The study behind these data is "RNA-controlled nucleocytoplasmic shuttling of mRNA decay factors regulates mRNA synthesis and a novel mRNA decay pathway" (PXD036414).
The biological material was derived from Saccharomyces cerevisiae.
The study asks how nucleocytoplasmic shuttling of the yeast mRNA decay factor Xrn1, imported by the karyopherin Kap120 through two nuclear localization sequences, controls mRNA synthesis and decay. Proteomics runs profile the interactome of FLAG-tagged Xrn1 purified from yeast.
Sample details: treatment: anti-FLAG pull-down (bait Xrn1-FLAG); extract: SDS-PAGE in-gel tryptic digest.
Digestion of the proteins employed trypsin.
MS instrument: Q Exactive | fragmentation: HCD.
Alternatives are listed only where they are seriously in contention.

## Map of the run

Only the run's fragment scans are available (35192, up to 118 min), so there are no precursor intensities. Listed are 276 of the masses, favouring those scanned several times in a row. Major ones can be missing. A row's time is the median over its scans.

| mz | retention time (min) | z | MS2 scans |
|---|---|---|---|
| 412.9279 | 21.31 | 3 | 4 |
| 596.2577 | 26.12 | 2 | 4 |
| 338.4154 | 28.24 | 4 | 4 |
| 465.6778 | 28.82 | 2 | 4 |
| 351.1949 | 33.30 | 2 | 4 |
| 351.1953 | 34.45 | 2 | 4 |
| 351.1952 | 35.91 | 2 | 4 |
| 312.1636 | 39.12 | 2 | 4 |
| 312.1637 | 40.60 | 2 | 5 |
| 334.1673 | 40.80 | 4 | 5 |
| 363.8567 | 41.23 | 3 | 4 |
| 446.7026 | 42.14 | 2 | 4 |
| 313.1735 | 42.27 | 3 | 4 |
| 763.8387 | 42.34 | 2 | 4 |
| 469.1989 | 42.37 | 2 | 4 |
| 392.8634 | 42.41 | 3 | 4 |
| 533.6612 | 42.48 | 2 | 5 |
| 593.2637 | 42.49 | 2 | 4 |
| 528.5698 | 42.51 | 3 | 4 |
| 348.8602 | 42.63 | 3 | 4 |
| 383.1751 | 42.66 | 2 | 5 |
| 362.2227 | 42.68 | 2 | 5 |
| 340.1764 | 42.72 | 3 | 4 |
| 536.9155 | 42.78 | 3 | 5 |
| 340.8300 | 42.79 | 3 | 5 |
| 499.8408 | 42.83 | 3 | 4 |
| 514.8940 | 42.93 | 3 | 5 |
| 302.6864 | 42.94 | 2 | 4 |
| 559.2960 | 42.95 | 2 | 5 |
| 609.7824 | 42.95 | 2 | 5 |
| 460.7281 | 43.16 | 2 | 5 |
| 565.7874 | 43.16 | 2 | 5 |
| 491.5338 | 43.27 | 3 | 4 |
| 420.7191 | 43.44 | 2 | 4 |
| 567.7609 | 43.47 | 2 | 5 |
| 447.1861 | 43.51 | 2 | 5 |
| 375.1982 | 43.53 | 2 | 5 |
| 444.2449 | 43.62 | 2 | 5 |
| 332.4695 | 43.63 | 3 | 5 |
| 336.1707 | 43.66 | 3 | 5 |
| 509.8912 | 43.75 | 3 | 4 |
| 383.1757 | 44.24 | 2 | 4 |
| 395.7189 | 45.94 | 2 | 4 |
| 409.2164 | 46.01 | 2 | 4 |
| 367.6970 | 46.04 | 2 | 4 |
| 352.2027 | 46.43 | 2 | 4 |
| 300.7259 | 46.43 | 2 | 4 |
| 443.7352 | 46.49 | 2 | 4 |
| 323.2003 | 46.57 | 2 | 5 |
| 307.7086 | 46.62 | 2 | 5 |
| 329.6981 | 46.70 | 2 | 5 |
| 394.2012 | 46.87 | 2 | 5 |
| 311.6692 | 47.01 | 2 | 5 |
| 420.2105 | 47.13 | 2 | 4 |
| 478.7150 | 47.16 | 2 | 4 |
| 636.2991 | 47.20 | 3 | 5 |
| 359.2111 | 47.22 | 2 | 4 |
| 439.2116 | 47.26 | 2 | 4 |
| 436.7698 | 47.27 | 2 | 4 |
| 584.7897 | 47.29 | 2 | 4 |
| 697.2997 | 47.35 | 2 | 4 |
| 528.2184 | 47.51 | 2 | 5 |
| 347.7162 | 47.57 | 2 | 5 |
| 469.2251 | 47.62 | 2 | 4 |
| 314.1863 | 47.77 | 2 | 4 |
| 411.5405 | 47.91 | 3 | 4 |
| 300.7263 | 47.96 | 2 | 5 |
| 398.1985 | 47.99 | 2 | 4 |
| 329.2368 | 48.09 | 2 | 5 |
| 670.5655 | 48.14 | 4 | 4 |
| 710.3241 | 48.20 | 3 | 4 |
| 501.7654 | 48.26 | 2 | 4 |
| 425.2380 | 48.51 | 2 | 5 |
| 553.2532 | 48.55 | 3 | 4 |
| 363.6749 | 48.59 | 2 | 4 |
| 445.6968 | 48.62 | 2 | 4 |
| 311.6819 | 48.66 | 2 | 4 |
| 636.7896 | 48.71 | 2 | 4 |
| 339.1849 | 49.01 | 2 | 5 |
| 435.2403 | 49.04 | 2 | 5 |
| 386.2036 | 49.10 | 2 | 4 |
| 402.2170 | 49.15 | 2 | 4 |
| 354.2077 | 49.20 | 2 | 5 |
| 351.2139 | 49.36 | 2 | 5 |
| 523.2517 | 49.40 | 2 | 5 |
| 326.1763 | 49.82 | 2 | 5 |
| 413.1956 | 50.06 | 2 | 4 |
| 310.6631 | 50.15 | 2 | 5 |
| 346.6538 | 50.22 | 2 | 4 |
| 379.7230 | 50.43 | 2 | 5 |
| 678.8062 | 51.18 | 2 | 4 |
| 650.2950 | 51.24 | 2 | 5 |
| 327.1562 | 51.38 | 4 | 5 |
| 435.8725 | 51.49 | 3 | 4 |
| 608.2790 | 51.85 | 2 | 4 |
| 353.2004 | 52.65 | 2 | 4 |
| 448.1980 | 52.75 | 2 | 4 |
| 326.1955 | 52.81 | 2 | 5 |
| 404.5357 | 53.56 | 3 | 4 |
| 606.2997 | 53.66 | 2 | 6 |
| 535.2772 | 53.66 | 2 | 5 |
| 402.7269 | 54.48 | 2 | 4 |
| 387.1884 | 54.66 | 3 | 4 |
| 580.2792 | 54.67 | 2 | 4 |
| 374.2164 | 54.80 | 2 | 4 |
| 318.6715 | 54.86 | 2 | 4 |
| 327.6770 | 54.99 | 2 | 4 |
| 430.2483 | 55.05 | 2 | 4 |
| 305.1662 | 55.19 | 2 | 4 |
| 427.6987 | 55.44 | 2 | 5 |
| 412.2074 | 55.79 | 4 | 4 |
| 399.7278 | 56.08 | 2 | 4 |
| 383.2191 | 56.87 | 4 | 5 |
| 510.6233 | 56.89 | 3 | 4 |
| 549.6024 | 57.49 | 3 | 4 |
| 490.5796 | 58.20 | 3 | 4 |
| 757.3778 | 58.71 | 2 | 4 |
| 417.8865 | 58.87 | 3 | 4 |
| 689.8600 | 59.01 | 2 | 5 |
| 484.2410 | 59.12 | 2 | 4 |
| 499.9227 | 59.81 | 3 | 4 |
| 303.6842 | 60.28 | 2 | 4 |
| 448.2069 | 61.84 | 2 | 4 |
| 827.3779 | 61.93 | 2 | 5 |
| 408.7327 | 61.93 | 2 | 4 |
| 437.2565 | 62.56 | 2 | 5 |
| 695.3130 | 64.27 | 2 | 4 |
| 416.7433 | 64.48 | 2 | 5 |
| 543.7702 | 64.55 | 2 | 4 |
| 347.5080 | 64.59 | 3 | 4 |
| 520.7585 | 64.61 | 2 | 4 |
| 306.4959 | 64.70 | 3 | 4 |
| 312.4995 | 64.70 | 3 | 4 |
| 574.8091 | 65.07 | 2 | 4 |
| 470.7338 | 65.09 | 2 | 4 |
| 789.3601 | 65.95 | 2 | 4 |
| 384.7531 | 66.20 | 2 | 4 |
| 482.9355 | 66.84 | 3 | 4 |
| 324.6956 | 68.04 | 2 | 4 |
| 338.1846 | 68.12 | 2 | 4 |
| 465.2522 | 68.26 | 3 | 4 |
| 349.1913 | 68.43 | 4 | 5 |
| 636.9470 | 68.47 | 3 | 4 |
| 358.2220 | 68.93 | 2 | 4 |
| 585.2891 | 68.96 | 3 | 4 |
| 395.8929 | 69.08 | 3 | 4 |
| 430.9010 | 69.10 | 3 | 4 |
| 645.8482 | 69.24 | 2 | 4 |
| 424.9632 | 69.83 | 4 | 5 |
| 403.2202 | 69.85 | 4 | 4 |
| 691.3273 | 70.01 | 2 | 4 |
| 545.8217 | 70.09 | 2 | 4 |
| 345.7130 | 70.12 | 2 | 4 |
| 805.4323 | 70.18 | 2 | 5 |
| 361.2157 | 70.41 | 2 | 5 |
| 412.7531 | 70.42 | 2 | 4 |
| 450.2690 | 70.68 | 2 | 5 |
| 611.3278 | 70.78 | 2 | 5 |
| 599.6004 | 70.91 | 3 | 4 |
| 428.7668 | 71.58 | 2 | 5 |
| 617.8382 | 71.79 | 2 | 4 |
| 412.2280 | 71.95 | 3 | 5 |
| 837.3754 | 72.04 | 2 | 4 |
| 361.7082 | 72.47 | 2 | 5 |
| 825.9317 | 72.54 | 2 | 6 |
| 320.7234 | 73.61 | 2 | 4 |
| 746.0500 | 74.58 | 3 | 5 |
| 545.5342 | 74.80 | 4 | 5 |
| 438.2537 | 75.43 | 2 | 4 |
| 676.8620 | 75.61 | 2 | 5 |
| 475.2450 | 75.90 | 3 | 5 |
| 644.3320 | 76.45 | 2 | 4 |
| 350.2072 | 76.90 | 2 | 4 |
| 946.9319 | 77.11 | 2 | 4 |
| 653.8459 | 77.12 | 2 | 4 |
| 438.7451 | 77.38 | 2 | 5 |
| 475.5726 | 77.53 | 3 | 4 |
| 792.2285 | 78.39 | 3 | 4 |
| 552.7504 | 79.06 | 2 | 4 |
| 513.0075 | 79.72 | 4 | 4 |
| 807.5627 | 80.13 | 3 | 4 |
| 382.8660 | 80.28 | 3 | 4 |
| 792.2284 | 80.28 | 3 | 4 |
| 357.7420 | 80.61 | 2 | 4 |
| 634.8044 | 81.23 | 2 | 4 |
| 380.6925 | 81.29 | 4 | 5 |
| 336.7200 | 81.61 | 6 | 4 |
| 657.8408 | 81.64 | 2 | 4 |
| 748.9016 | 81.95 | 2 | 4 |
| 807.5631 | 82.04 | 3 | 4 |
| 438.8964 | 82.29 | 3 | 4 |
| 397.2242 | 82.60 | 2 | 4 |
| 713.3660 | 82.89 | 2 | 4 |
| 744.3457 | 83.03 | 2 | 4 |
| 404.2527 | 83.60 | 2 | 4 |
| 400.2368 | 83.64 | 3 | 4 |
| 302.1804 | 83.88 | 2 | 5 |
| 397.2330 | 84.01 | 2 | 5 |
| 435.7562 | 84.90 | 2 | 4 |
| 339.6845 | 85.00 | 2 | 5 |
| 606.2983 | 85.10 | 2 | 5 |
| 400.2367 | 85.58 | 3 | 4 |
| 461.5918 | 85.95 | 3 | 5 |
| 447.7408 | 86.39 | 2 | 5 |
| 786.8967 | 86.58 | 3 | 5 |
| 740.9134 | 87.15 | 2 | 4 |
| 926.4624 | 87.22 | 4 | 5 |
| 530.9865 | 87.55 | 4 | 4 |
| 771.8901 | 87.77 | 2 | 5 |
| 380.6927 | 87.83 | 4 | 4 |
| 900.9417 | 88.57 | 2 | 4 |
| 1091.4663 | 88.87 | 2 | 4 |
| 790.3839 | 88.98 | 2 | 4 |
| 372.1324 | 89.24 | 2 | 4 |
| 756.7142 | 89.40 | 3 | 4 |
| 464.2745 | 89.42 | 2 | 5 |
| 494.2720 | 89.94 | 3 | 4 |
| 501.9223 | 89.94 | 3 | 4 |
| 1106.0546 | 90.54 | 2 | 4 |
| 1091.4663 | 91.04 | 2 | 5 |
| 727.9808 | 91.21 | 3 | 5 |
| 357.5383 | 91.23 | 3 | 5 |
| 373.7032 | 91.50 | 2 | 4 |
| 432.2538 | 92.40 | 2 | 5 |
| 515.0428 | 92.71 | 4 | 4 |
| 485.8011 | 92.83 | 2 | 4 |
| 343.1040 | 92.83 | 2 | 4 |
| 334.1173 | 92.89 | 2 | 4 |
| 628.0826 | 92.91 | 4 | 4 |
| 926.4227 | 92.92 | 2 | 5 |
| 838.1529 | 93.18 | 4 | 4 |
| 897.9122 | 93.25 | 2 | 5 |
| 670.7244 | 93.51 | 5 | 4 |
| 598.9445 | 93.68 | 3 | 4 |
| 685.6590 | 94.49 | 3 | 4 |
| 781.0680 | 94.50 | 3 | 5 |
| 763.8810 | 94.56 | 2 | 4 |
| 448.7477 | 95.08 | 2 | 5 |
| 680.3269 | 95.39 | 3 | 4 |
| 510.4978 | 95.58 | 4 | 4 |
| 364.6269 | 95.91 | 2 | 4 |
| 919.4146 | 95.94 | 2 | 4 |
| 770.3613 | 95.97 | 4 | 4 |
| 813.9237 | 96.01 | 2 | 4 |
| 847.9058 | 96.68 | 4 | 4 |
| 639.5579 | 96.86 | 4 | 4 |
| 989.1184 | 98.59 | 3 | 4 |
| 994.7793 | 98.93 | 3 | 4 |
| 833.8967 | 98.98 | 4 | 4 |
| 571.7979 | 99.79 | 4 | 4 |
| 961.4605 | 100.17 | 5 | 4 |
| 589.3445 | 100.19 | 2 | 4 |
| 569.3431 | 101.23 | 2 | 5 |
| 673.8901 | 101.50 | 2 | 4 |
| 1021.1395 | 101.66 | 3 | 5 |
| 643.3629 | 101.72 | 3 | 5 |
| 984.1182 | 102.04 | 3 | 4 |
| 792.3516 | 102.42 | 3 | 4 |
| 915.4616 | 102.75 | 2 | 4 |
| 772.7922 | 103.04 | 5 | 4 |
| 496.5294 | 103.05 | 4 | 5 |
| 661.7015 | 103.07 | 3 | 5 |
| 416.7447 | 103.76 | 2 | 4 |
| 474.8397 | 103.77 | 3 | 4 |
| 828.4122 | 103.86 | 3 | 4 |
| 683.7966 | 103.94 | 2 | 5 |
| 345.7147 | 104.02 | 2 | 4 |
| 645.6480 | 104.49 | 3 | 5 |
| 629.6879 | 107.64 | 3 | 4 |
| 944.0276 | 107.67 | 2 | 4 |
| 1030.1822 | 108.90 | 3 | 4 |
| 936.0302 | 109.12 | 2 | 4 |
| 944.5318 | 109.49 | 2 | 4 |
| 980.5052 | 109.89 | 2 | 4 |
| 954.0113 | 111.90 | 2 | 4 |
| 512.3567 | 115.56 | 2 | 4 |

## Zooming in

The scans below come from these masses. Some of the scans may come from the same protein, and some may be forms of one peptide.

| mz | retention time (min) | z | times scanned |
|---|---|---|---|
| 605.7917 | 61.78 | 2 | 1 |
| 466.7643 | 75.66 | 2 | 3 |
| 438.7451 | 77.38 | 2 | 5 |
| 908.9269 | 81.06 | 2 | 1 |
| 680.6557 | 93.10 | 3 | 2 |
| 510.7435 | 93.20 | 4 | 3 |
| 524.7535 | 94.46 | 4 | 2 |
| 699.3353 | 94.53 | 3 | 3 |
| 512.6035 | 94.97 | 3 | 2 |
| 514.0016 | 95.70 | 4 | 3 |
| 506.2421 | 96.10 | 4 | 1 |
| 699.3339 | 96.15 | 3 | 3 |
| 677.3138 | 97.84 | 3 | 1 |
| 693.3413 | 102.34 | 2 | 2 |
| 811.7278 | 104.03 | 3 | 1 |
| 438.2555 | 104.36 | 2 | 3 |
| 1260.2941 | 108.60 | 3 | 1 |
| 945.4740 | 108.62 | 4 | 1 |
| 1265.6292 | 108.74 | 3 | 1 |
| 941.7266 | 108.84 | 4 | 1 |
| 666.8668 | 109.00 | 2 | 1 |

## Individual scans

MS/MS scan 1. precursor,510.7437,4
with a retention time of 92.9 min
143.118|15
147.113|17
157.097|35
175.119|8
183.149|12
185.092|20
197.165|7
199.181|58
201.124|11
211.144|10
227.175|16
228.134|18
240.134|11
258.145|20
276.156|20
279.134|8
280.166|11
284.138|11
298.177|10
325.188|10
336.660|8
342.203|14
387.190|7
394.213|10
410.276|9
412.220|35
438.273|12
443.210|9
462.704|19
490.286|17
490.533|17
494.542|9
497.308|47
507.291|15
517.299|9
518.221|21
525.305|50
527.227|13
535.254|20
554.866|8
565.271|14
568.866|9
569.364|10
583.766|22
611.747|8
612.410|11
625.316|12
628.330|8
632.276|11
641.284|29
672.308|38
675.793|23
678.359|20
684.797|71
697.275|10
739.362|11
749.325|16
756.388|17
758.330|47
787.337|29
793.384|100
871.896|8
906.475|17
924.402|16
Proposed sequence: SPLGGIFSDIEHN[Deamidated]HC[Carbamidomethyl]VEK (confidence 99%)
Source protein: 5'-3' exoribonuclease 1 (XRN1, P22147)
Matched peaks: 147.113 y1, 157.097 a2, 183.149 int(PL-28), 185.092 b2, 211.144 int(PL), 228.134 int(LGG), 258.145 y2-18, 276.156 y2, 280.166 b3-18, 298.177 b3, 325.188 int(PLGG), 336.660 y5^2+, 394.213 b5-18, 412.220 b5, 438.273 int(PLGGI), 462.704 y7^2+, 497.308 a6, 507.291 b6-18, 525.305 b6, 527.227 y8^2+, 535.254 y4, 583.766 y9^2+, 632.276 y10-18^2+, 641.284 y10^2+, 672.308 y5, 675.793 y11-18^2+, 684.797 y11^2+, 749.325 y12-18^2+, 758.330 y12^2+, 787.337 y6, 871.896 y15^2+, 924.402 y7

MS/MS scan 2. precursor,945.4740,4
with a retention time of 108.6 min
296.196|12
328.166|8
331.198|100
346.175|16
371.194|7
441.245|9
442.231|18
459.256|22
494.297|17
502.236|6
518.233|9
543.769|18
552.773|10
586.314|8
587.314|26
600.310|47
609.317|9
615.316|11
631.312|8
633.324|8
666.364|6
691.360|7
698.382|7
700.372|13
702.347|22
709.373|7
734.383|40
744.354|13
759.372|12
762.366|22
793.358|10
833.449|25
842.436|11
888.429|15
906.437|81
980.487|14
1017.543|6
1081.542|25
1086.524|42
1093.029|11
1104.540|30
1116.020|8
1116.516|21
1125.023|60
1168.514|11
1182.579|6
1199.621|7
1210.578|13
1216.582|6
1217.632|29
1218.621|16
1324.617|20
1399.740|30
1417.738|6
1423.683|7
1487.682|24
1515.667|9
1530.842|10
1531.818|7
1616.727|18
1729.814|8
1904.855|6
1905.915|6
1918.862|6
Proposed sequence: LGAEM[Oxidation]LAGFPTLLSLPFTSSLEYNETM[Oxidation]VFQQPSK (confidence 99%)
Source protein: 5'-3' exoribonuclease 1 (XRN1, P22147)
Matched peaks: 328.166 int(FPT-18), 331.198 y3, 346.175 int(FPT), 371.194 b4, 441.245 y4-18, 442.231 y4-17, 459.256 y4, 518.233 b5, 587.314 y5, 631.312 b6, 633.324 int(PFTSSL), 702.347 b7, 734.383 y6, 744.354 y12^2+, 759.372 b8, 833.449 y7, 842.436 b9-64, 888.429 b9-18, 906.437 b9, 980.487 y8, 1017.543 y9-64, 1081.542 y9, 1086.524 b11-18, 1093.029 y19-64^2+, 1104.540 b11, 1116.020 y19-18^2+, 1116.516 y19-17^2+, 1125.023 y19^2+, 1199.621 b12-18, 1210.578 y10, 1216.582 y21-17^2+, 1217.632 b12, 1324.617 y11, 1399.740 b14-18, 1417.738 b14, 1423.683 y12-64, 1487.682 y12, 1530.842 b15, 1616.727 y13, 1729.814 y14

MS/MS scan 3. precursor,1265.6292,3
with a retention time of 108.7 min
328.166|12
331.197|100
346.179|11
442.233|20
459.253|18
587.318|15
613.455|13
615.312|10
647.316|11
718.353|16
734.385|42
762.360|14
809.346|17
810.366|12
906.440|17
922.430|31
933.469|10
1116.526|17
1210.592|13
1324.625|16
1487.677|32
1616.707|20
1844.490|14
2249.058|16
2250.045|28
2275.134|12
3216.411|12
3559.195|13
Proposed sequence: LGAEM[Dioxidation]LAGFPTLLSLPFTSSLEYNETM[Oxidation]VFQQPSK (confidence 35%)
Source protein: 5'-3' exoribonuclease 1 (XRN1, P22147), if the peptide is right
Matched peaks: 328.166 int(FPT-18), 331.197 y3, 346.179 int(FPT), 442.233 y4-17, 459.253 y4, 587.318 y5, 647.316 b6, 718.353 b7, 734.385 y6, 922.430 b9, 1116.526 y19-17^2+, 1210.592 y10, 1324.625 y11, 1487.677 y12, 1616.707 y13, 2249.058 y19, 2250.045 y19 isotope

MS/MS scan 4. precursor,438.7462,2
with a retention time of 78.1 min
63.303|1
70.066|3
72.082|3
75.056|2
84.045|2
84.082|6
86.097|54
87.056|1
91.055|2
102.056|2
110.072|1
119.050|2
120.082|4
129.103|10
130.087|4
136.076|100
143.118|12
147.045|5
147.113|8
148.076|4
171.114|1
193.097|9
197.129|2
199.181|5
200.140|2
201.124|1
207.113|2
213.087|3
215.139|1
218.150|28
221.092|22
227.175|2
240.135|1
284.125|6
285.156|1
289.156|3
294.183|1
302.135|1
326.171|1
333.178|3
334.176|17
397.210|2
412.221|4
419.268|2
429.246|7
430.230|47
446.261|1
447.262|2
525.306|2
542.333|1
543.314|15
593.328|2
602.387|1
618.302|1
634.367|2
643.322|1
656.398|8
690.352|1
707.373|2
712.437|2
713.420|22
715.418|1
Proposed sequence: YGLLPN[Deamidated]AK (confidence 99%)
Source protein: 5'-3' exoribonuclease 1 (XRN1, P22147)
Matched peaks: 70.066 immonium P, 84.082 immonium K-17, 86.097 immonium L/I, 129.103 y1-18, 130.087 y1-17, 136.076 immonium Y, 143.118 int(GL-28), 147.113 y1, 171.114 int(GL), 193.097 a2, 199.181 int(LL-28), 200.140 y2-18, 201.124 y2-17, 213.087 int(PN[Deamidated]), 218.150 y2, 221.092 b2, 227.175 int(LL), 284.125 int(PN[Deamidated]A), 326.171 int(LPN[Deamidated]), 333.178 y3, 334.176 b3, 397.210 int(LPN[Deamidated]A), 412.221 y4-18, 419.268 a4, 429.246 b4-18, 430.230 y4, 447.262 b4, 543.314 y5, 656.398 y6, 713.420 y7

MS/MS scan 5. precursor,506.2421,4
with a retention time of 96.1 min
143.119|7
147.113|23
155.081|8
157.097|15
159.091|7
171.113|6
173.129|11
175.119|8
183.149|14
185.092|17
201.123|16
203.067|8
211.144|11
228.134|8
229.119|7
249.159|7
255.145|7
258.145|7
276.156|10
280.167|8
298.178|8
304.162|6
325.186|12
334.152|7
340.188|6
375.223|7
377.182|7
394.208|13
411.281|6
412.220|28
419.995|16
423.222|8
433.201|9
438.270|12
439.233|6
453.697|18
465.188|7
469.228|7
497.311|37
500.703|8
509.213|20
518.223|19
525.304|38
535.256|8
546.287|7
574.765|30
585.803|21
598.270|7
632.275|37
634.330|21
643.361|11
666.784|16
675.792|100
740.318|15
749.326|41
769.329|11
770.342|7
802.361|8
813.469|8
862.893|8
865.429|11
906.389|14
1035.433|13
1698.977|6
Against scan 1, this peptide measures about 18.01 Da lighter. Recurring here: that scan's b2, b3, b5, b6, y1, y2 and y4. Shifted by that mass, divided by the ion's charge: that scan's y6 to 769.329, y7 to 906.389, y7^2+ to 453.697, y8^2+ to 518.223, y9^2+ to 574.765.
Proposed sequence: SPLGGIFSDIEHN[Ammonia-loss]HC[Carbamidomethyl]VEK (confidence 70%)
Source protein: 5'-3' exoribonuclease 1 (XRN1, P22147), if the peptide is right
Matched peaks: 143.119 int(LG-28), 147.113 y1, 157.097 a2, 171.113 int(LG), 183.149 int(PL-28), 185.092 b2, 201.123 int(DI-28), 203.067 int(SD), 211.144 int(PL), 228.134 int(LGG), 229.119 int(DI), 258.145 y2-18, 276.156 y2, 280.167 b3-18, 298.178 b3, 325.186 int(PLGG), 375.223 y3, 394.208 b5-18, 412.220 b5, 438.270 int(PLGGI), 453.697 y7^2+, 497.311 a6, 509.213 y8-18^2+, 518.223 y8^2+, 525.304 b6, 535.256 y4, 574.765 y9^2+, 632.275 y10^2+, 666.784 y11-18^2+, 675.792 y11^2+, 740.318 y12-18^2+, 749.326 y12^2+, 769.329 y6, 862.893 y15^2+, 906.389 y7, 1035.433 y8

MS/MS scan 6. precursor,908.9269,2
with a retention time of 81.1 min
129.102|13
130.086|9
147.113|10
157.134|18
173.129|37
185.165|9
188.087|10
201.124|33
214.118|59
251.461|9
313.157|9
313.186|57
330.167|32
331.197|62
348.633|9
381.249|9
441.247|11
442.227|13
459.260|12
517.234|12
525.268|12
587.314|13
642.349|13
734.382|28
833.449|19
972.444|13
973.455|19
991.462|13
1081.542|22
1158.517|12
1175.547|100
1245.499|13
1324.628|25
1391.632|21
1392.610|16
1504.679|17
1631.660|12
Against scan 2, this peptide measures about 1962.03 Da lighter. Shared peaks include scan 2's y3, y4, y5, y6, y7, y9 and y11.
Proposed sequence: SLEYNETM[Oxidation]VFQQPSK (confidence 99%)
Source protein: 5'-3' exoribonuclease 1 (XRN1, P22147)
Matched peaks: 129.102 y1-18, 130.086 y1-17, 147.113 y1, 173.129 a2, 201.124 b2, 313.186 y3-18, 330.167 b3, 331.197 y3, 441.247 y4-18, 442.227 y4-17, 459.260 y4, 587.314 y5, 734.382 y6, 833.449 y7, 1081.542 y9, 1324.628 y11

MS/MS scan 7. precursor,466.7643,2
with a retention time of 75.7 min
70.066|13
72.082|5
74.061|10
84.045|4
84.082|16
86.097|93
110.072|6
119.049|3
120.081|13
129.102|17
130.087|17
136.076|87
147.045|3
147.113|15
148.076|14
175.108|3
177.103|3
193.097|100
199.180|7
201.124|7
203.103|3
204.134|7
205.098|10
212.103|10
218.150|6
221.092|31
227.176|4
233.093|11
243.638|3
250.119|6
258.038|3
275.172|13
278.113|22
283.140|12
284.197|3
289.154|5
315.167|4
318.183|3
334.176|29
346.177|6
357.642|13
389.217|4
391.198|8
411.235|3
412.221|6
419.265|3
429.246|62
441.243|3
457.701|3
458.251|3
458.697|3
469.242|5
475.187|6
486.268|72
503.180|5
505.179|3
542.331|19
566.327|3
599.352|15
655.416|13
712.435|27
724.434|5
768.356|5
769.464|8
Relative to scan 4, the neutral mass is about 56.04 Da heavier. The peaks in common include that scan's y1 and y2. Shifted by that mass: scan 4's y6 to 712.435 (y7 here).
Proposed sequence: [Carbamidomethyl]-YGLLPNAK (confidence 70%)
Source protein: 5'-3' exoribonuclease 1 (XRN1, P22147), if the peptide is right
Matched peaks: 70.066 immonium P, 84.082 immonium K-17, 86.097 immonium L/I, 129.102 y1-18, 130.087 y1-17, 136.076 immonium Y, 147.113 y1, 193.097 a1, 199.180 int(LL-28), 201.124 y2-17, 212.103 int(PN), 218.150 y2, 221.092 b1, 227.176 int(LL), 250.119 a2, 278.113 b2, 283.140 int(PNA), 284.197 int(GLL), 315.167 y3-17, 391.198 b3, 411.235 y4-18, 412.221 y4-17, 429.246 y4, 458.251 p-17^2+, 486.268 b4-18, 542.331 y5, 655.416 y6, 712.435 y7

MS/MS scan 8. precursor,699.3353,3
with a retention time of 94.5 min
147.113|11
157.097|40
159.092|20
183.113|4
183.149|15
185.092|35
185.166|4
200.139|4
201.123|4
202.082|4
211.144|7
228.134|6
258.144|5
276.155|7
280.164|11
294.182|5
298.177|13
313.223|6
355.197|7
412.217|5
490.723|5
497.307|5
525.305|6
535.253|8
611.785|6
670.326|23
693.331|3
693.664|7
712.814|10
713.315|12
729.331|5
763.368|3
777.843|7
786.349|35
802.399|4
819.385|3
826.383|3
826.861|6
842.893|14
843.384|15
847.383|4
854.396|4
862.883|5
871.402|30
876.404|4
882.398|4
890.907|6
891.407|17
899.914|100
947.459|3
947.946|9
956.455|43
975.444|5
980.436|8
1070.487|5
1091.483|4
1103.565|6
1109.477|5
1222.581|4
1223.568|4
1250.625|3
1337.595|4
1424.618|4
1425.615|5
Against scan 1, this peptide measures about 56.04 Da heavier. The peaks in common include scan 1's b2, b3, b5, b6, y1, y2 and y4. Shifted by that mass, divided by the ion's charge: scan 1's y6 to 843.384, y7 to 980.436, y7^2+ to 490.723, y9^2+ to 611.785, y11^2+ to 712.814.
Proposed sequence: SPLGGIFSDIEHNH[Carbamidomethyl]C[Carbamidomethyl]VEK (confidence 90%)
Source protein: 5'-3' exoribonuclease 1 (XRN1, P22147)
Matched peaks: 147.113 y1, 157.097 a2, 183.149 int(PL-28), 185.092 b2, 211.144 int(PL), 228.134 int(LGG), 258.144 y2-18, 276.155 y2, 280.164 b3-18, 298.177 b3, 355.197 b4, 412.217 b5, 490.723 y7^2+, 497.307 a6, 525.305 b6, 535.253 y4, 611.785 y9^2+, 670.326 y17^3+, 693.331 p-18^3+, 693.664 p-17^3+, 712.814 y11^2+, 713.315 y11^2+ isotope, 729.331 y5, 777.843 y12-17^2+, 786.349 y12^2+, 842.893 y13^2+, 843.384 y6, 862.883 y14-17^2+, 871.402 y14^2+, 890.907 y15-18^2+, 891.407 y15-17^2+, 899.914 y15^2+, 947.459 y16-18^2+, 947.946 y16-17^2+, 956.455 y16^2+, 975.444 b17^2+, 980.436 y7, 1109.477 y8, 1337.595 y10, 1424.618 y11, 1425.615 y11 isotope

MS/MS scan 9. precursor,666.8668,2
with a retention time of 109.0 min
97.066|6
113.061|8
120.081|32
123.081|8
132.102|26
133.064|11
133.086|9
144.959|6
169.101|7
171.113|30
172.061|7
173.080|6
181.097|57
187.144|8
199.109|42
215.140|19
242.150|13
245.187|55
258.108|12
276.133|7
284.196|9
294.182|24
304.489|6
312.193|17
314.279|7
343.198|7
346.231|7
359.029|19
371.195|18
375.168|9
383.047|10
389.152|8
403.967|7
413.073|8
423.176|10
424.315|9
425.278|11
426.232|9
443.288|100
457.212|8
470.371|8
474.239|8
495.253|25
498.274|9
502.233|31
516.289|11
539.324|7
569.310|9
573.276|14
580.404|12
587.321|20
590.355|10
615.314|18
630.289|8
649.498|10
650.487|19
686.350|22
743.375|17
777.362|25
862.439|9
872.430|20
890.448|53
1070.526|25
Proposed sequence: LGAEMLAGFPTLL (confidence 99%)
Source protein: 5'-3' exoribonuclease 1 (XRN1, P22147)
Matched peaks: 120.081 immonium F, 132.102 y1, 171.113 b2, 181.097 int(PT-18), 187.144 int(TL-28), 199.109 int(PT), 215.140 int(TL), 242.150 b3, 245.187 y2, 258.108 int(GAE), 276.133 int(AGF), 294.182 int(PTL-18), 312.193 int(PTL), 343.198 a4, 346.231 y3, 371.195 b4, 389.152 int(GAEM), 425.278 y4-18, 443.288 y4, 474.239 a5, 502.233 b5, 587.321 a6, 590.355 y5, 615.314 b6, 686.350 b7, 743.375 b8, 872.430 b9-18, 890.448 b9, 1070.526 b11-18

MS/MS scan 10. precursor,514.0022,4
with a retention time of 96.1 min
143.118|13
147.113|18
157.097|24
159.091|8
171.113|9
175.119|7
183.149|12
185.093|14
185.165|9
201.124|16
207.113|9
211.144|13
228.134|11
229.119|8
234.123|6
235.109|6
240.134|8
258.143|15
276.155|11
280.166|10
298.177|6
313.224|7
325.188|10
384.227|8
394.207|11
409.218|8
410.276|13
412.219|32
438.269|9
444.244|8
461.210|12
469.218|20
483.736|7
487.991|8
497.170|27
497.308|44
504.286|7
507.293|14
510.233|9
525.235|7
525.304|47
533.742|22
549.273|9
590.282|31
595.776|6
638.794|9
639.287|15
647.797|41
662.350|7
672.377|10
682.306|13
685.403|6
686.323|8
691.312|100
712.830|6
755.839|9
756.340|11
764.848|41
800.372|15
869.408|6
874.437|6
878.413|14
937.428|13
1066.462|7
Relative to scan 8, this peptide measures about 43.00 Da lighter. Recurring here: scan 8's b2, b3, b5, b6, y1 and y2. Shifted by that mass, divided by the ion's charge: that scan's y5 to 686.323, y6 to 800.372, y7 to 937.428, y7^2+ to 469.218, y8 to 1066.462.
Proposed sequence: SPLGGIFSDIEHNHC[Propionamide]VEK (confidence 75%)
Source protein: 5'-3' exoribonuclease 1 (XRN1, P22147), if the peptide is right
Matched peaks: 143.118 int(LG-28), 147.113 y1, 157.097 a2, 171.113 int(LG), 183.149 int(PL-28), 185.093 b2, 201.124 int(DI-28), 207.113 int(FS-28), 211.144 int(PL), 228.134 int(LGG), 229.119 int(DI), 235.109 int(FS), 258.143 y2-18, 276.155 y2, 280.166 b3-18, 298.177 b3, 325.188 int(PLGG), 384.227 a5, 394.207 b5-18, 412.219 b5, 438.269 int(PLGGI), 461.210 y11^3+, 469.218 y7^2+, 497.308 a6, 507.293 b6-18, 510.233 y12^3+, 525.235 y8-17^2+, 525.304 b6, 533.742 y8^2+, 549.273 y4, 590.282 y9^2+, 638.794 y10-18^2+, 639.287 y10-17^2+, 647.797 y10^2+, 672.377 b7, 682.306 y11-18^2+, 686.323 y5, 691.312 y11^2+, 755.839 y12-18^2+, 756.340 y12-17^2+, 764.848 y12^2+, 800.372 y6, 869.408 y15-18^2+, 874.437 b9, 878.413 y15^2+, 937.428 y7, 1066.462 y8

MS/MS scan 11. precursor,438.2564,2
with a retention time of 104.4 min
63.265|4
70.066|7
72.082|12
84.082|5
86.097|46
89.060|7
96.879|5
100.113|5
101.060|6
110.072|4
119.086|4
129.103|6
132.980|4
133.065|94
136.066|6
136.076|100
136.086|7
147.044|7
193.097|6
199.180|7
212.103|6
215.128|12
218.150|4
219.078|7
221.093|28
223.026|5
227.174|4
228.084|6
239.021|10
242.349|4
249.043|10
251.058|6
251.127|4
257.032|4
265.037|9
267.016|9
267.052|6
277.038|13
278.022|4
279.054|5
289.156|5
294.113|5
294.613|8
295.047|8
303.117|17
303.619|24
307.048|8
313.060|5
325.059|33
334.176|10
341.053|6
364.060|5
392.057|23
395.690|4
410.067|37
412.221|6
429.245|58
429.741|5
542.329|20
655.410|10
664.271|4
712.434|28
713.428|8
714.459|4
Against scan 4, this peptide measures about 0.98 Da lighter. Shared peaks include scan 4's b2, b3 and y2. Shifted by that mass: that scan's y4 to 429.245, y5 to 542.329, y6 to 655.410, y7 to 712.434.
Proposed sequence: YGLLPNAK (confidence 90%)
Source protein: 5'-3' exoribonuclease 1 (XRN1, P22147)
Matched peaks: 70.066 immonium P, 84.082 immonium K-17, 86.097 immonium L/I, 129.103 y1-18, 136.076 immonium Y, 193.097 a2, 199.180 int(LL-28), 212.103 int(PN), 215.128 y4^2+, 218.150 y2, 221.093 b2, 227.174 int(LL), 334.176 b3, 412.221 y4-17, 429.245 y4, 429.741 p-17^2+, 542.329 y5, 655.410 y6, 712.434 y7

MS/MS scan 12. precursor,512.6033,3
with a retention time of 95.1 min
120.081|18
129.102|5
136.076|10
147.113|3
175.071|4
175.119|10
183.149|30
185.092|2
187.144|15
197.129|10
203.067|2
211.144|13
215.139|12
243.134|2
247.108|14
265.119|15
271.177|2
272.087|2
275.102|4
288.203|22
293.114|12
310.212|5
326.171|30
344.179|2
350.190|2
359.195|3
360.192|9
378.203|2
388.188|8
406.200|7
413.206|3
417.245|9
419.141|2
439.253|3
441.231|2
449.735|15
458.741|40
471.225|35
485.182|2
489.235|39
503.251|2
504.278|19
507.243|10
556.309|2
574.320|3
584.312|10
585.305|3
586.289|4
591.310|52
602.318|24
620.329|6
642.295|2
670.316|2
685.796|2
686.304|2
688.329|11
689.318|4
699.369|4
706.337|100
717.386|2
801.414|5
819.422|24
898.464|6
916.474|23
Proposed sequence: EYITIPLDSSEIR (confidence 99%)
Source protein: 5'-3' exoribonuclease 1 (XRN1, P22147)
Matched peaks: 136.076 immonium Y, 175.071 int(SS), 175.119 y1, 183.149 int(IP-28), 187.144 int(IT-28), 197.129 int(IT-18), 203.067 int(DS), 211.144 int(IP), 215.139 int(IT), 243.134 int(EI), 265.119 a2, 271.177 y2-17, 275.102 b2-18, 288.203 y2, 293.114 b2, 326.171 int(PLD), 378.203 a3, 388.188 b3-18, 406.200 b3, 413.206 int(PLDS), 417.245 y3, 419.141 int(DSSE), 439.253 int(IPLD), 449.735 y8-18^2+, 458.741 y8^2+, 489.235 b4-18, 504.278 y4, 507.243 b4, 591.310 y5, 602.318 b5-18, 620.329 b5, 688.329 y6-18, 689.318 y6-17, 699.369 b6-18, 706.337 y6, 717.386 b6, 801.414 y7-18, 819.422 y7, 898.464 y8-18, 916.474 y8

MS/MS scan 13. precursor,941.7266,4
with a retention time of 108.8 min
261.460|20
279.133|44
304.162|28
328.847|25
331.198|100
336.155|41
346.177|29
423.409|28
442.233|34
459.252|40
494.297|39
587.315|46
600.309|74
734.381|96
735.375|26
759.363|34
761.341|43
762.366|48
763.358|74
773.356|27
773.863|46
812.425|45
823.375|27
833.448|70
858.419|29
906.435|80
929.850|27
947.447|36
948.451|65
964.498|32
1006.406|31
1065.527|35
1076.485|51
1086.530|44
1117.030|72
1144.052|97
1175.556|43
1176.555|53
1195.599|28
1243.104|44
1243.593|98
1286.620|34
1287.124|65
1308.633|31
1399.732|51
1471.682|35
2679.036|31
Proposed sequence: LGAEM[Oxidation]LAGFPTLLSLPFTSSLEYNETMVFQQPSK with an M+1 precursor (confidence 90%)
Source protein: 5'-3' exoribonuclease 1 (XRN1, P22147)
Matched peaks: 331.198 y3, 336.155 int(FTS), 346.177 int(FPT), 442.233 y4-17, 459.252 y4, 587.315 y5, 734.381 y6, 759.363 b8, 833.448 y7, 906.435 b9, 947.447 y8-17, 948.451 y8-17 isotope, 964.498 y8, 1065.527 y9, 1086.530 b11-18, 1117.030 y19^2+, 1176.555 y10-18, 1308.633 y11, 1399.732 b14-18, 1471.682 y12

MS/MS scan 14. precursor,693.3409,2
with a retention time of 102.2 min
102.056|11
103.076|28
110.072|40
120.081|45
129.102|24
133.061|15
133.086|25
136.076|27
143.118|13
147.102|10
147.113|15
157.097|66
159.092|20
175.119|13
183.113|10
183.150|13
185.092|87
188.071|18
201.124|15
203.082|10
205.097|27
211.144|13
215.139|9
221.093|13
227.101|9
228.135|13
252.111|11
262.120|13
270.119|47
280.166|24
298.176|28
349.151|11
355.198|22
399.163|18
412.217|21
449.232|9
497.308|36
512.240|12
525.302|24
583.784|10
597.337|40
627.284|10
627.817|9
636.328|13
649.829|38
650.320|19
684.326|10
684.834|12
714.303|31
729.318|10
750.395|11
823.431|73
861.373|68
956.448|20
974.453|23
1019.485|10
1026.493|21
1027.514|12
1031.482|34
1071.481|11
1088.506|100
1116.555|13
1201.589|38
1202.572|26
Against scan 8, the neutral mass is about 710.32 Da lighter. Shared peaks include that scan's b2, b3, b4, b5 and b6. Shifted by that mass: scan 8's y7 to 270.119 (y2 here), y8 to 399.163 (y3 here), y10 to 627.284 (y5 here), y11 to 714.303 (y6 here).
Proposed sequence: SPLGGIFSDIEHN (confidence 99%)
Source protein: 5'-3' exoribonuclease 1 (XRN1, P22147)
Matched peaks: 102.056 immonium E, 110.072 immonium H, 120.081 immonium F, 133.061 y1, 157.097 a2, 183.150 int(PL-28), 185.092 b2, 211.144 int(PL), 228.135 int(LGG), 252.111 y2-18, 270.119 y2, 280.166 b3-18, 298.176 b3, 355.198 b4, 399.163 y3, 412.217 b5, 497.308 a6, 512.240 y4, 525.302 b6, 627.284 y5, 649.829 y12^2+, 684.326 p-18^2+, 684.834 p-17^2+, 714.303 y6, 861.373 y7, 956.448 y8-18, 974.453 y8, 1031.482 y9, 1071.481 y10-17, 1088.506 y10, 1116.555 b11, 1201.589 y11

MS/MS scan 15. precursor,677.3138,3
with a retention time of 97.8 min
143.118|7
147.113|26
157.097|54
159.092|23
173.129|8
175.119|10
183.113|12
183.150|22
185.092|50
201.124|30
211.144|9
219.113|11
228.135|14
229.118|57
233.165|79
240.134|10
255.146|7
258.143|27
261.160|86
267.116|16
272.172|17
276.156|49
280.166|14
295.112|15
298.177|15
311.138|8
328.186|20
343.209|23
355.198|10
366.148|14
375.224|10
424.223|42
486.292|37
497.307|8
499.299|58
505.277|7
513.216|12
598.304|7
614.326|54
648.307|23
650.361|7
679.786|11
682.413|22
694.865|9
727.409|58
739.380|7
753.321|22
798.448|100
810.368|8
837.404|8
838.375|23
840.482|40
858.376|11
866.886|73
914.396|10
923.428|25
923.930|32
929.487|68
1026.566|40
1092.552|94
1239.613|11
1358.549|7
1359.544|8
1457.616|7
Against scan 8, the neutral mass is about 66.06 Da lighter. Recurring here: that scan's b2, b3, b4, y1 and y2. Moved by the same mass, divided by the ion's charge: scan 8's y11^2+ to 679.786, y12^2+ to 753.321, y14^2+ to 838.375, y15^2+ to 866.886, y16^2+ to 923.428.
Proposed sequence: SPLGGIFSDIEHNHC[Trioxidation]VEK (confidence 80%)
Source protein: 5'-3' exoribonuclease 1 (XRN1, P22147), if the peptide is right
Matched peaks: 147.113 y1, 157.097 a2, 185.092 b2, 228.135 int(LGG), 258.143 y2-18, 276.156 y2, 280.166 b3-18, 298.177 b3, 355.198 b4, 375.224 y3, 648.307 y17^3+, 679.786 y11^2+, 753.321 y12^2+, 838.375 y14^2+, 858.376 y15-17^2+, 866.886 y15^2+, 923.428 y16^2+, 923.930 y16^2+ isotope

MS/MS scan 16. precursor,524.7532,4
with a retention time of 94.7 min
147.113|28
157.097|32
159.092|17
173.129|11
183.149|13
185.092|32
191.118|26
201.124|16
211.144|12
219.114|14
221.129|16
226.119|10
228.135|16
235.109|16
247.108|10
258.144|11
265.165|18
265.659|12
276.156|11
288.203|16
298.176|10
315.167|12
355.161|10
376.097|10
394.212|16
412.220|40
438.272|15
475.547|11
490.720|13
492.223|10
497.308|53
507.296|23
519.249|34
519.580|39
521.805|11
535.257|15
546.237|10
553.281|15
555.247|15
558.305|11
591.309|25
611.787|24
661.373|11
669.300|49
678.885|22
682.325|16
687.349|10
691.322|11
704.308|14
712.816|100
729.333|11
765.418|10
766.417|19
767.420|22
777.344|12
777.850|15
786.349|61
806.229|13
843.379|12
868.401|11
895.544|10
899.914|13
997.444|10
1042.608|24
The same neutral mass as scan 8, at another charge and at about the same time. Shared peaks include scan 8's y4, y5, y6, y7^2+, y9^2+, y11^2+, y12^2+ and y15^2+.
Proposed sequence: SPLGGIFSDIEHNH[Carbamidomethyl]C[Carbamidomethyl]VEK (confidence 90%)
Source protein: 5'-3' exoribonuclease 1 (XRN1, P22147)
Matched peaks: 147.113 y1, 157.097 a2, 183.149 int(PL-28), 185.092 b2, 211.144 int(PL), 228.135 int(LGG), 235.109 int(FS), 258.144 y2-18, 276.156 y2, 298.176 b3, 394.212 b5-18, 412.220 b5, 438.272 int(PLGGI), 475.547 y11^3+, 490.720 y7^2+, 507.296 b6-18, 535.257 y4, 546.237 y8-18^2+, 555.247 y8^2+, 611.787 y9^2+, 669.300 y10^2+, 704.308 y11-17^2+, 712.816 y11^2+, 729.333 y5, 777.344 y12-18^2+, 777.850 y12-18^2+ isotope, 786.349 y12^2+, 843.379 y6, 899.914 y15^2+

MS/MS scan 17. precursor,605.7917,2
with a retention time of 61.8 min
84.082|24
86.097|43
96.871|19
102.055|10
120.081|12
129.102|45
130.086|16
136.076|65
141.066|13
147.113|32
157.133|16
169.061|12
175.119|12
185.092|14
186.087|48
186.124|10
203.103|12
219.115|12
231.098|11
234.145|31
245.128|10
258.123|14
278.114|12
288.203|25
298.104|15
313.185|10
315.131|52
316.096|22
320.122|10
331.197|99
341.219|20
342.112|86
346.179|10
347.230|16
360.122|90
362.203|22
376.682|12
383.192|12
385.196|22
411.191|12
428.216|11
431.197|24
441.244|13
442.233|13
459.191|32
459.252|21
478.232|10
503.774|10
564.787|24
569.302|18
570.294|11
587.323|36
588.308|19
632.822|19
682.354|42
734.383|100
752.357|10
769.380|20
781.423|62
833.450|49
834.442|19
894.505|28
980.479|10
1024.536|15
Compared with scan 6, the neutral mass is about 606.27 Da lighter. Recurring here: scan 6's y1, y3, y4, y6 and y7.
Proposed sequence: ETM[Oxidation]VFQQPSK (confidence 99%)
Source protein: 5'-3' exoribonuclease 1 (XRN1, P22147)
Matched peaks: 84.082 immonium K-17, 102.055 a1, 120.081 immonium F, 129.102 y1-18, 130.086 y1-17, 147.113 y1, 203.103 a2, 231.098 b2, 234.145 y2, 313.185 y3-18, 331.197 y3, 360.122 b3-18, 441.244 y4-18, 442.233 y4-17, 459.191 b4-18, 459.252 y4, 569.302 y5-18, 570.294 y5-17, 734.383 y6, 833.450 y7, 980.479 y8

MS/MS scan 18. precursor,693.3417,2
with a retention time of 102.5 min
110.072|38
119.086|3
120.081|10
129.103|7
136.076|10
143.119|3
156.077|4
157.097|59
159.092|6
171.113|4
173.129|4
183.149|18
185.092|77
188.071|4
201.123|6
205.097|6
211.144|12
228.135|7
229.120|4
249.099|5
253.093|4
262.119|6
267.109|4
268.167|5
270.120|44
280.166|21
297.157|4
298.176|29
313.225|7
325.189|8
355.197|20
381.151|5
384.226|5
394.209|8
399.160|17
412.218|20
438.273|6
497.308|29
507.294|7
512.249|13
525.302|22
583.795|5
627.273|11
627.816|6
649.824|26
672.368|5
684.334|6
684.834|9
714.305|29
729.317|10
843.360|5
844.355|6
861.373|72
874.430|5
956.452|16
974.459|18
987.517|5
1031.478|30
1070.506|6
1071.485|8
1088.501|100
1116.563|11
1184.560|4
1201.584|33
The same precursor as scan 14 and at about the same time. The peaks in common include scan 14's y5, y6, y7, y8, y9, y10, y11 and y12^2+.
Proposed sequence: SPLGGIFSDIEHN (confidence 99%)
Source protein: 5'-3' exoribonuclease 1 (XRN1, P22147)
Matched peaks: 110.072 immonium H, 120.081 immonium F, 143.119 int(LG-28), 157.097 a2, 171.113 int(LG), 183.149 int(PL-28), 185.092 b2, 201.123 int(DI-28), 211.144 int(PL), 228.135 int(LGG), 229.120 int(DI), 249.099 int(EH-18), 253.093 y2-17, 267.109 int(EH), 268.167 int(PLG), 270.120 y2, 280.166 b3-18, 298.176 b3, 325.189 int(PLGG), 355.197 b4, 381.151 y3-18, 384.226 a5, 394.209 b5-18, 399.160 y3, 412.218 b5, 438.273 int(PLGGI), 497.308 a6, 507.294 b6-18, 512.249 y4, 525.302 b6, 627.273 y5, 649.824 y12^2+, 672.368 b7, 684.334 p-18^2+, 684.834 p-18^2+ isotope, 714.305 y6, 843.360 y7-18, 844.355 y7-17, 861.373 y7, 874.430 b9, 956.452 y8-18, 974.459 y8, 987.517 b10, 1031.478 y9, 1088.501 y10, 1116.563 b11, 1184.560 y11-17, 1201.584 y11

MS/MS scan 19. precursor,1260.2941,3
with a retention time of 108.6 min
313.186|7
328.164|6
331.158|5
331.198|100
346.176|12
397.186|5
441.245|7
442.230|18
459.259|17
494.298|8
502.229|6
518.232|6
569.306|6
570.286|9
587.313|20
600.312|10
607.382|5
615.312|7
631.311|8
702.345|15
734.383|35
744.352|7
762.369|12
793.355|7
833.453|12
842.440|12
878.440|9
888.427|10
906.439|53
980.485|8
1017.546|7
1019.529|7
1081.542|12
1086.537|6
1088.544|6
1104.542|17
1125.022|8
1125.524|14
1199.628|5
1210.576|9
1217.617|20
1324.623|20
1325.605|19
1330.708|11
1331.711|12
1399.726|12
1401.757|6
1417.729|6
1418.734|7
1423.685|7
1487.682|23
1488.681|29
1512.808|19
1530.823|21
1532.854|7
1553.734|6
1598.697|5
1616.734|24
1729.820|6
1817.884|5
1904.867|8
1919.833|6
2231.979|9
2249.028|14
The same neutral mass as scan 2, at another charge and at about the same time. The peaks in common include scan 2's y9, y10, y11, y12, y12^2+, y13, y14 and y19^2+.
Proposed sequence: LGAEM[Oxidation]LAGFPTLLSLPFTSSLEYNETM[Oxidation]VFQQPSK (confidence 99%)
Source protein: 5'-3' exoribonuclease 1 (XRN1, P22147)
Matched peaks: 313.186 y3-18, 328.164 int(FPT-18), 331.198 y3, 346.176 int(FPT), 441.245 y4-18, 442.230 y4-17, 459.259 y4, 518.232 b5, 569.306 y5-18, 570.286 y5-17, 587.313 y5, 631.311 b6, 702.345 b7, 734.383 y6, 744.352 y12^2+, 833.453 y7, 842.440 b9-64, 878.440 a9, 888.427 b9-18, 906.439 b9, 980.485 y8, 1081.542 y9, 1086.537 b11-18, 1104.542 b11, 1125.022 y19^2+, 1125.524 y19^2+ isotope, 1199.628 b12-18, 1210.576 y10, 1217.617 b12, 1324.623 y11, 1330.708 b13, 1331.711 b13 isotope, 1399.726 b14-18, 1417.729 b14, 1418.734 b14 isotope, 1423.685 y12-64, 1487.682 y12, 1488.681 y12 isotope, 1512.808 b15-18, 1530.823 b15, 1598.697 y13-18, 1616.734 y13, 1729.820 y14, 2249.028 y19

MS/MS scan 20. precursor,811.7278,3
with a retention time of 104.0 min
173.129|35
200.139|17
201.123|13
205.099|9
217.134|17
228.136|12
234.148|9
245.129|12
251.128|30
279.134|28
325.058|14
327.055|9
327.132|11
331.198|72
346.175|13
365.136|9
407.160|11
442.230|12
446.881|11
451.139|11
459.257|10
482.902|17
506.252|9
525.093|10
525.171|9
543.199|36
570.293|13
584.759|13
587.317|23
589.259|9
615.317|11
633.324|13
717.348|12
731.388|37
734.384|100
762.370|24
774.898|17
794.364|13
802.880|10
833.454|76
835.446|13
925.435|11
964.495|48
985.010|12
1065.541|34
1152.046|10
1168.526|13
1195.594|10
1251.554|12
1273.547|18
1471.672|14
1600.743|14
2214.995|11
Against scan 6, the neutral mass is about 616.32 Da heavier. Recurring here: that scan's b2, y3, y4, y5 and y6.
Proposed sequence: SLPFTSSLEYNETMVFQQPSK (confidence 99%)
Source protein: 5'-3' exoribonuclease 1 (XRN1, P22147)
Matched peaks: 173.129 a2, 201.123 b2, 217.134 int(PF-28), 234.148 y2, 245.129 int(PF), 331.198 y3, 346.175 int(PFT), 407.160 int(EYN), 442.230 y4-17, 459.257 y4, 570.293 y5-17, 587.317 y5, 615.317 b6-18, 633.324 b6, 734.384 y6, 964.495 y8, 1065.541 y9

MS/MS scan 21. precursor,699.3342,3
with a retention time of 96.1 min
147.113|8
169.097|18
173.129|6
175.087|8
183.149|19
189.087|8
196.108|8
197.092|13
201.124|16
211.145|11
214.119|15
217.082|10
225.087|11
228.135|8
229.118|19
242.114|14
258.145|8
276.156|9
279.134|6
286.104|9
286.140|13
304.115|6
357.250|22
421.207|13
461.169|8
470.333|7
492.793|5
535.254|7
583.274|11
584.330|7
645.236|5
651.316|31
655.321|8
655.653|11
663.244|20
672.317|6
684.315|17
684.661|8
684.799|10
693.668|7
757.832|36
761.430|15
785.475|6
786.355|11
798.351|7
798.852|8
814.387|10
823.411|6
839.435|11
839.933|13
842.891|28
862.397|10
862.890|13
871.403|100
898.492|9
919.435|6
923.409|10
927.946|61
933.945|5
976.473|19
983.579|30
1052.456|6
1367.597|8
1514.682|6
The same neutral mass as scan 16, at another charge. A modification may sit on another residue here, which would move the fragments between the two sites. The peaks in common include that scan's y1, y2 and y4.
Proposed sequence: [Carbamidomethyl]-SPLGGIFSDIEHNHC[Carbamidomethyl]VEK (confidence 70%)
Source protein: 5'-3' exoribonuclease 1 (XRN1, P22147), if the peptide is right
Matched peaks: 147.113 y1, 183.149 int(PL-28), 201.124 int(DI-28), 211.145 int(PL), 214.119 a2, 228.135 int(LGG), 229.118 int(DI), 242.114 b2, 258.145 y2-18, 276.156 y2, 535.254 y4, 583.274 y9^2+, 651.316 y17^3+, 672.317 y5, 684.315 y11^2+, 693.668 p-17^3+, 757.832 y12^2+, 786.355 y6, 814.387 y13^2+, 842.891 y14^2+, 862.397 y15-18^2+, 862.890 y15-17^2+, 871.403 y15^2+, 919.435 y16-17^2+, 923.409 y7, 927.946 y16^2+, 976.473 y17^2+, 1052.456 y8, 1367.597 y11, 1514.682 y12

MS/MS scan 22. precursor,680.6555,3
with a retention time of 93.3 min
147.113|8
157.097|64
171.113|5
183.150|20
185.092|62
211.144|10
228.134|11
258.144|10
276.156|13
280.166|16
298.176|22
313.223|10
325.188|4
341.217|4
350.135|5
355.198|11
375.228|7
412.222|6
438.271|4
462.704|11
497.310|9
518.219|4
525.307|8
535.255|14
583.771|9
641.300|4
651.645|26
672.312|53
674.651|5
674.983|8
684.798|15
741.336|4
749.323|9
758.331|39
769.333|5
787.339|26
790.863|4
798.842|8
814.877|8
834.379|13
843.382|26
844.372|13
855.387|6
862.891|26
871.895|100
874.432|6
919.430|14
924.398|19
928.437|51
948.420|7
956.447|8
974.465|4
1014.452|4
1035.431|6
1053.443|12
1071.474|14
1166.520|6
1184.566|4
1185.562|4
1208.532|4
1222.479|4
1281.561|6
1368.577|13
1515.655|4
Same neutral mass as scan 1, at another charge and at about the same time. The peaks in common include that scan's y5, y6, y7, y7^2+, y9^2+, y11^2+, y12^2+ and y15^2+.
Proposed sequence: SPLGGIFSDIEHN[Deamidated]HC[Carbamidomethyl]VEK (confidence 99%)
Source protein: 5'-3' exoribonuclease 1 (XRN1, P22147)
Matched peaks: 147.113 y1, 157.097 a2, 171.113 int(LG), 183.150 int(PL-28), 185.092 b2, 211.144 int(PL), 228.134 int(LGG), 258.144 y2-18, 276.156 y2, 280.166 b3-18, 298.176 b3, 325.188 int(PLGG), 341.217 int(LGGI), 350.135 int(FSD), 355.198 b4, 375.228 y3, 412.222 b5, 438.271 int(PLGGI), 462.704 y7^2+, 497.310 a6, 525.307 b6, 535.255 y4, 583.771 y9^2+, 651.645 y17^3+, 672.312 y5, 674.651 p-18^3+, 674.983 p-17^3+, 684.798 y11^2+, 749.323 y12-18^2+, 758.331 y12^2+, 769.333 y6-18, 787.339 y6, 814.877 y13^2+, 834.379 y14-18^2+, 843.382 y14^2+, 862.891 y15-18^2+, 871.895 y15^2+, 874.432 b9, 919.430 y16-18^2+, 924.398 y7, 928.437 y16^2+, 1035.431 y8-18, 1053.443 y8, 1166.520 y9, 1281.561 y10, 1368.577 y11, 1515.655 y12

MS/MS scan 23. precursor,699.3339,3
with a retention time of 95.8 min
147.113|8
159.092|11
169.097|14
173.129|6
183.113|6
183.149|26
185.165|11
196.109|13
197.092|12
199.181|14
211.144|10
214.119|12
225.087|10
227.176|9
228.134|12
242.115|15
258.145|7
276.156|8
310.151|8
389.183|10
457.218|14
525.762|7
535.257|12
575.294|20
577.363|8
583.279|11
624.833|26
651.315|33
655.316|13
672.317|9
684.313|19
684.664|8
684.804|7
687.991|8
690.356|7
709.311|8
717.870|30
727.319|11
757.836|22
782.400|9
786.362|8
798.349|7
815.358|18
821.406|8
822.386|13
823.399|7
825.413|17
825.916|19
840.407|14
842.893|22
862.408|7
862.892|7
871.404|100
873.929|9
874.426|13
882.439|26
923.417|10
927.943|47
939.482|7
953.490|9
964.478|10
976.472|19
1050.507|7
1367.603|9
Proposed sequence: unidentified

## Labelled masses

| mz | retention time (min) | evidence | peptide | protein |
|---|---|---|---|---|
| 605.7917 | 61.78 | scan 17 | ETM[Oxidation]VFQQPSK | XRN1 |
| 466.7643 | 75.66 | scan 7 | [Carbamidomethyl]-YGLLPNAK (uncertain) | XRN1, if the peptide is right |
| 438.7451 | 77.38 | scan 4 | YGLLPN[Deamidated]AK | XRN1 |
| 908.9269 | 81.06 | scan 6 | SLEYNETM[Oxidation]VFQQPSK | XRN1 |
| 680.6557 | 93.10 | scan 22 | SPLGGIFSDIEHN[Deamidated]HC[Carbamidomethyl]VEK | XRN1 |
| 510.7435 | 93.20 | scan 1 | SPLGGIFSDIEHN[Deamidated]HC[Carbamidomethyl]VEK | XRN1 |
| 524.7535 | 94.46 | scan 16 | SPLGGIFSDIEHNH[Carbamidomethyl]C[Carbamidomethyl]VEK | XRN1 |
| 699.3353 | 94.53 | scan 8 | SPLGGIFSDIEHNH[Carbamidomethyl]C[Carbamidomethyl]VEK | XRN1 |
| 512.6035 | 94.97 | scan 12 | EYITIPLDSSEIR | XRN1 |
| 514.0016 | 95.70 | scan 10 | SPLGGIFSDIEHNHC[Propionamide]VEK (uncertain) | XRN1, if the peptide is right |
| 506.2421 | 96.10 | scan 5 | SPLGGIFSDIEHN[Ammonia-loss]HC[Carbamidomethyl]VEK (uncertain) | XRN1, if the peptide is right |
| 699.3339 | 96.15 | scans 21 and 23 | [Carbamidomethyl]-SPLGGIFSDIEHNHC[Carbamidomethyl]VEK (uncertain) | XRN1, if the peptide is right |
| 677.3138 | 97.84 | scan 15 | SPLGGIFSDIEHNHC[Trioxidation]VEK (uncertain) | XRN1, if the peptide is right |
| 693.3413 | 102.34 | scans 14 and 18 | SPLGGIFSDIEHN | XRN1 |
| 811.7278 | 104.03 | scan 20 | SLPFTSSLEYNETMVFQQPSK | XRN1 |
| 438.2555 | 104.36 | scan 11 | YGLLPNAK | XRN1 |
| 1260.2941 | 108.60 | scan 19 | LGAEM[Oxidation]LAGFPTLLSLPFTSSLEYNETM[Oxidation]VFQQPSK | XRN1 |
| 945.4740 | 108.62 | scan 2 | LGAEM[Oxidation]LAGFPTLLSLPFTSSLEYNETM[Oxidation]VFQQPSK | XRN1 |
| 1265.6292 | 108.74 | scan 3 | LGAEM[Dioxidation]LAGFPTLLSLPFTSSLEYNETM[Oxidation]VFQQPSK (only a guess) | XRN1, if the peptide is right |
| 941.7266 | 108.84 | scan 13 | LGAEM[Oxidation]LAGFPTLLSLPFTSSLEYNETMVFQQPSK with an M+1 precursor | XRN1 |
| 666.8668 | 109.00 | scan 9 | LGAEMLAGFPTLL | XRN1 |

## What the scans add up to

- Scans 1, 2, 4, 6, 8, 9, 11, 12, 13, 14, 16, 17, 18, 19, 20 and 22: 9 peptides of 5'-3' exoribonuclease 1 (XRN1, P22147). These scans cover residues 691-763 of its 1528 residues. Scans 3, 5, 7, 10, 15 and 21 may belong here too.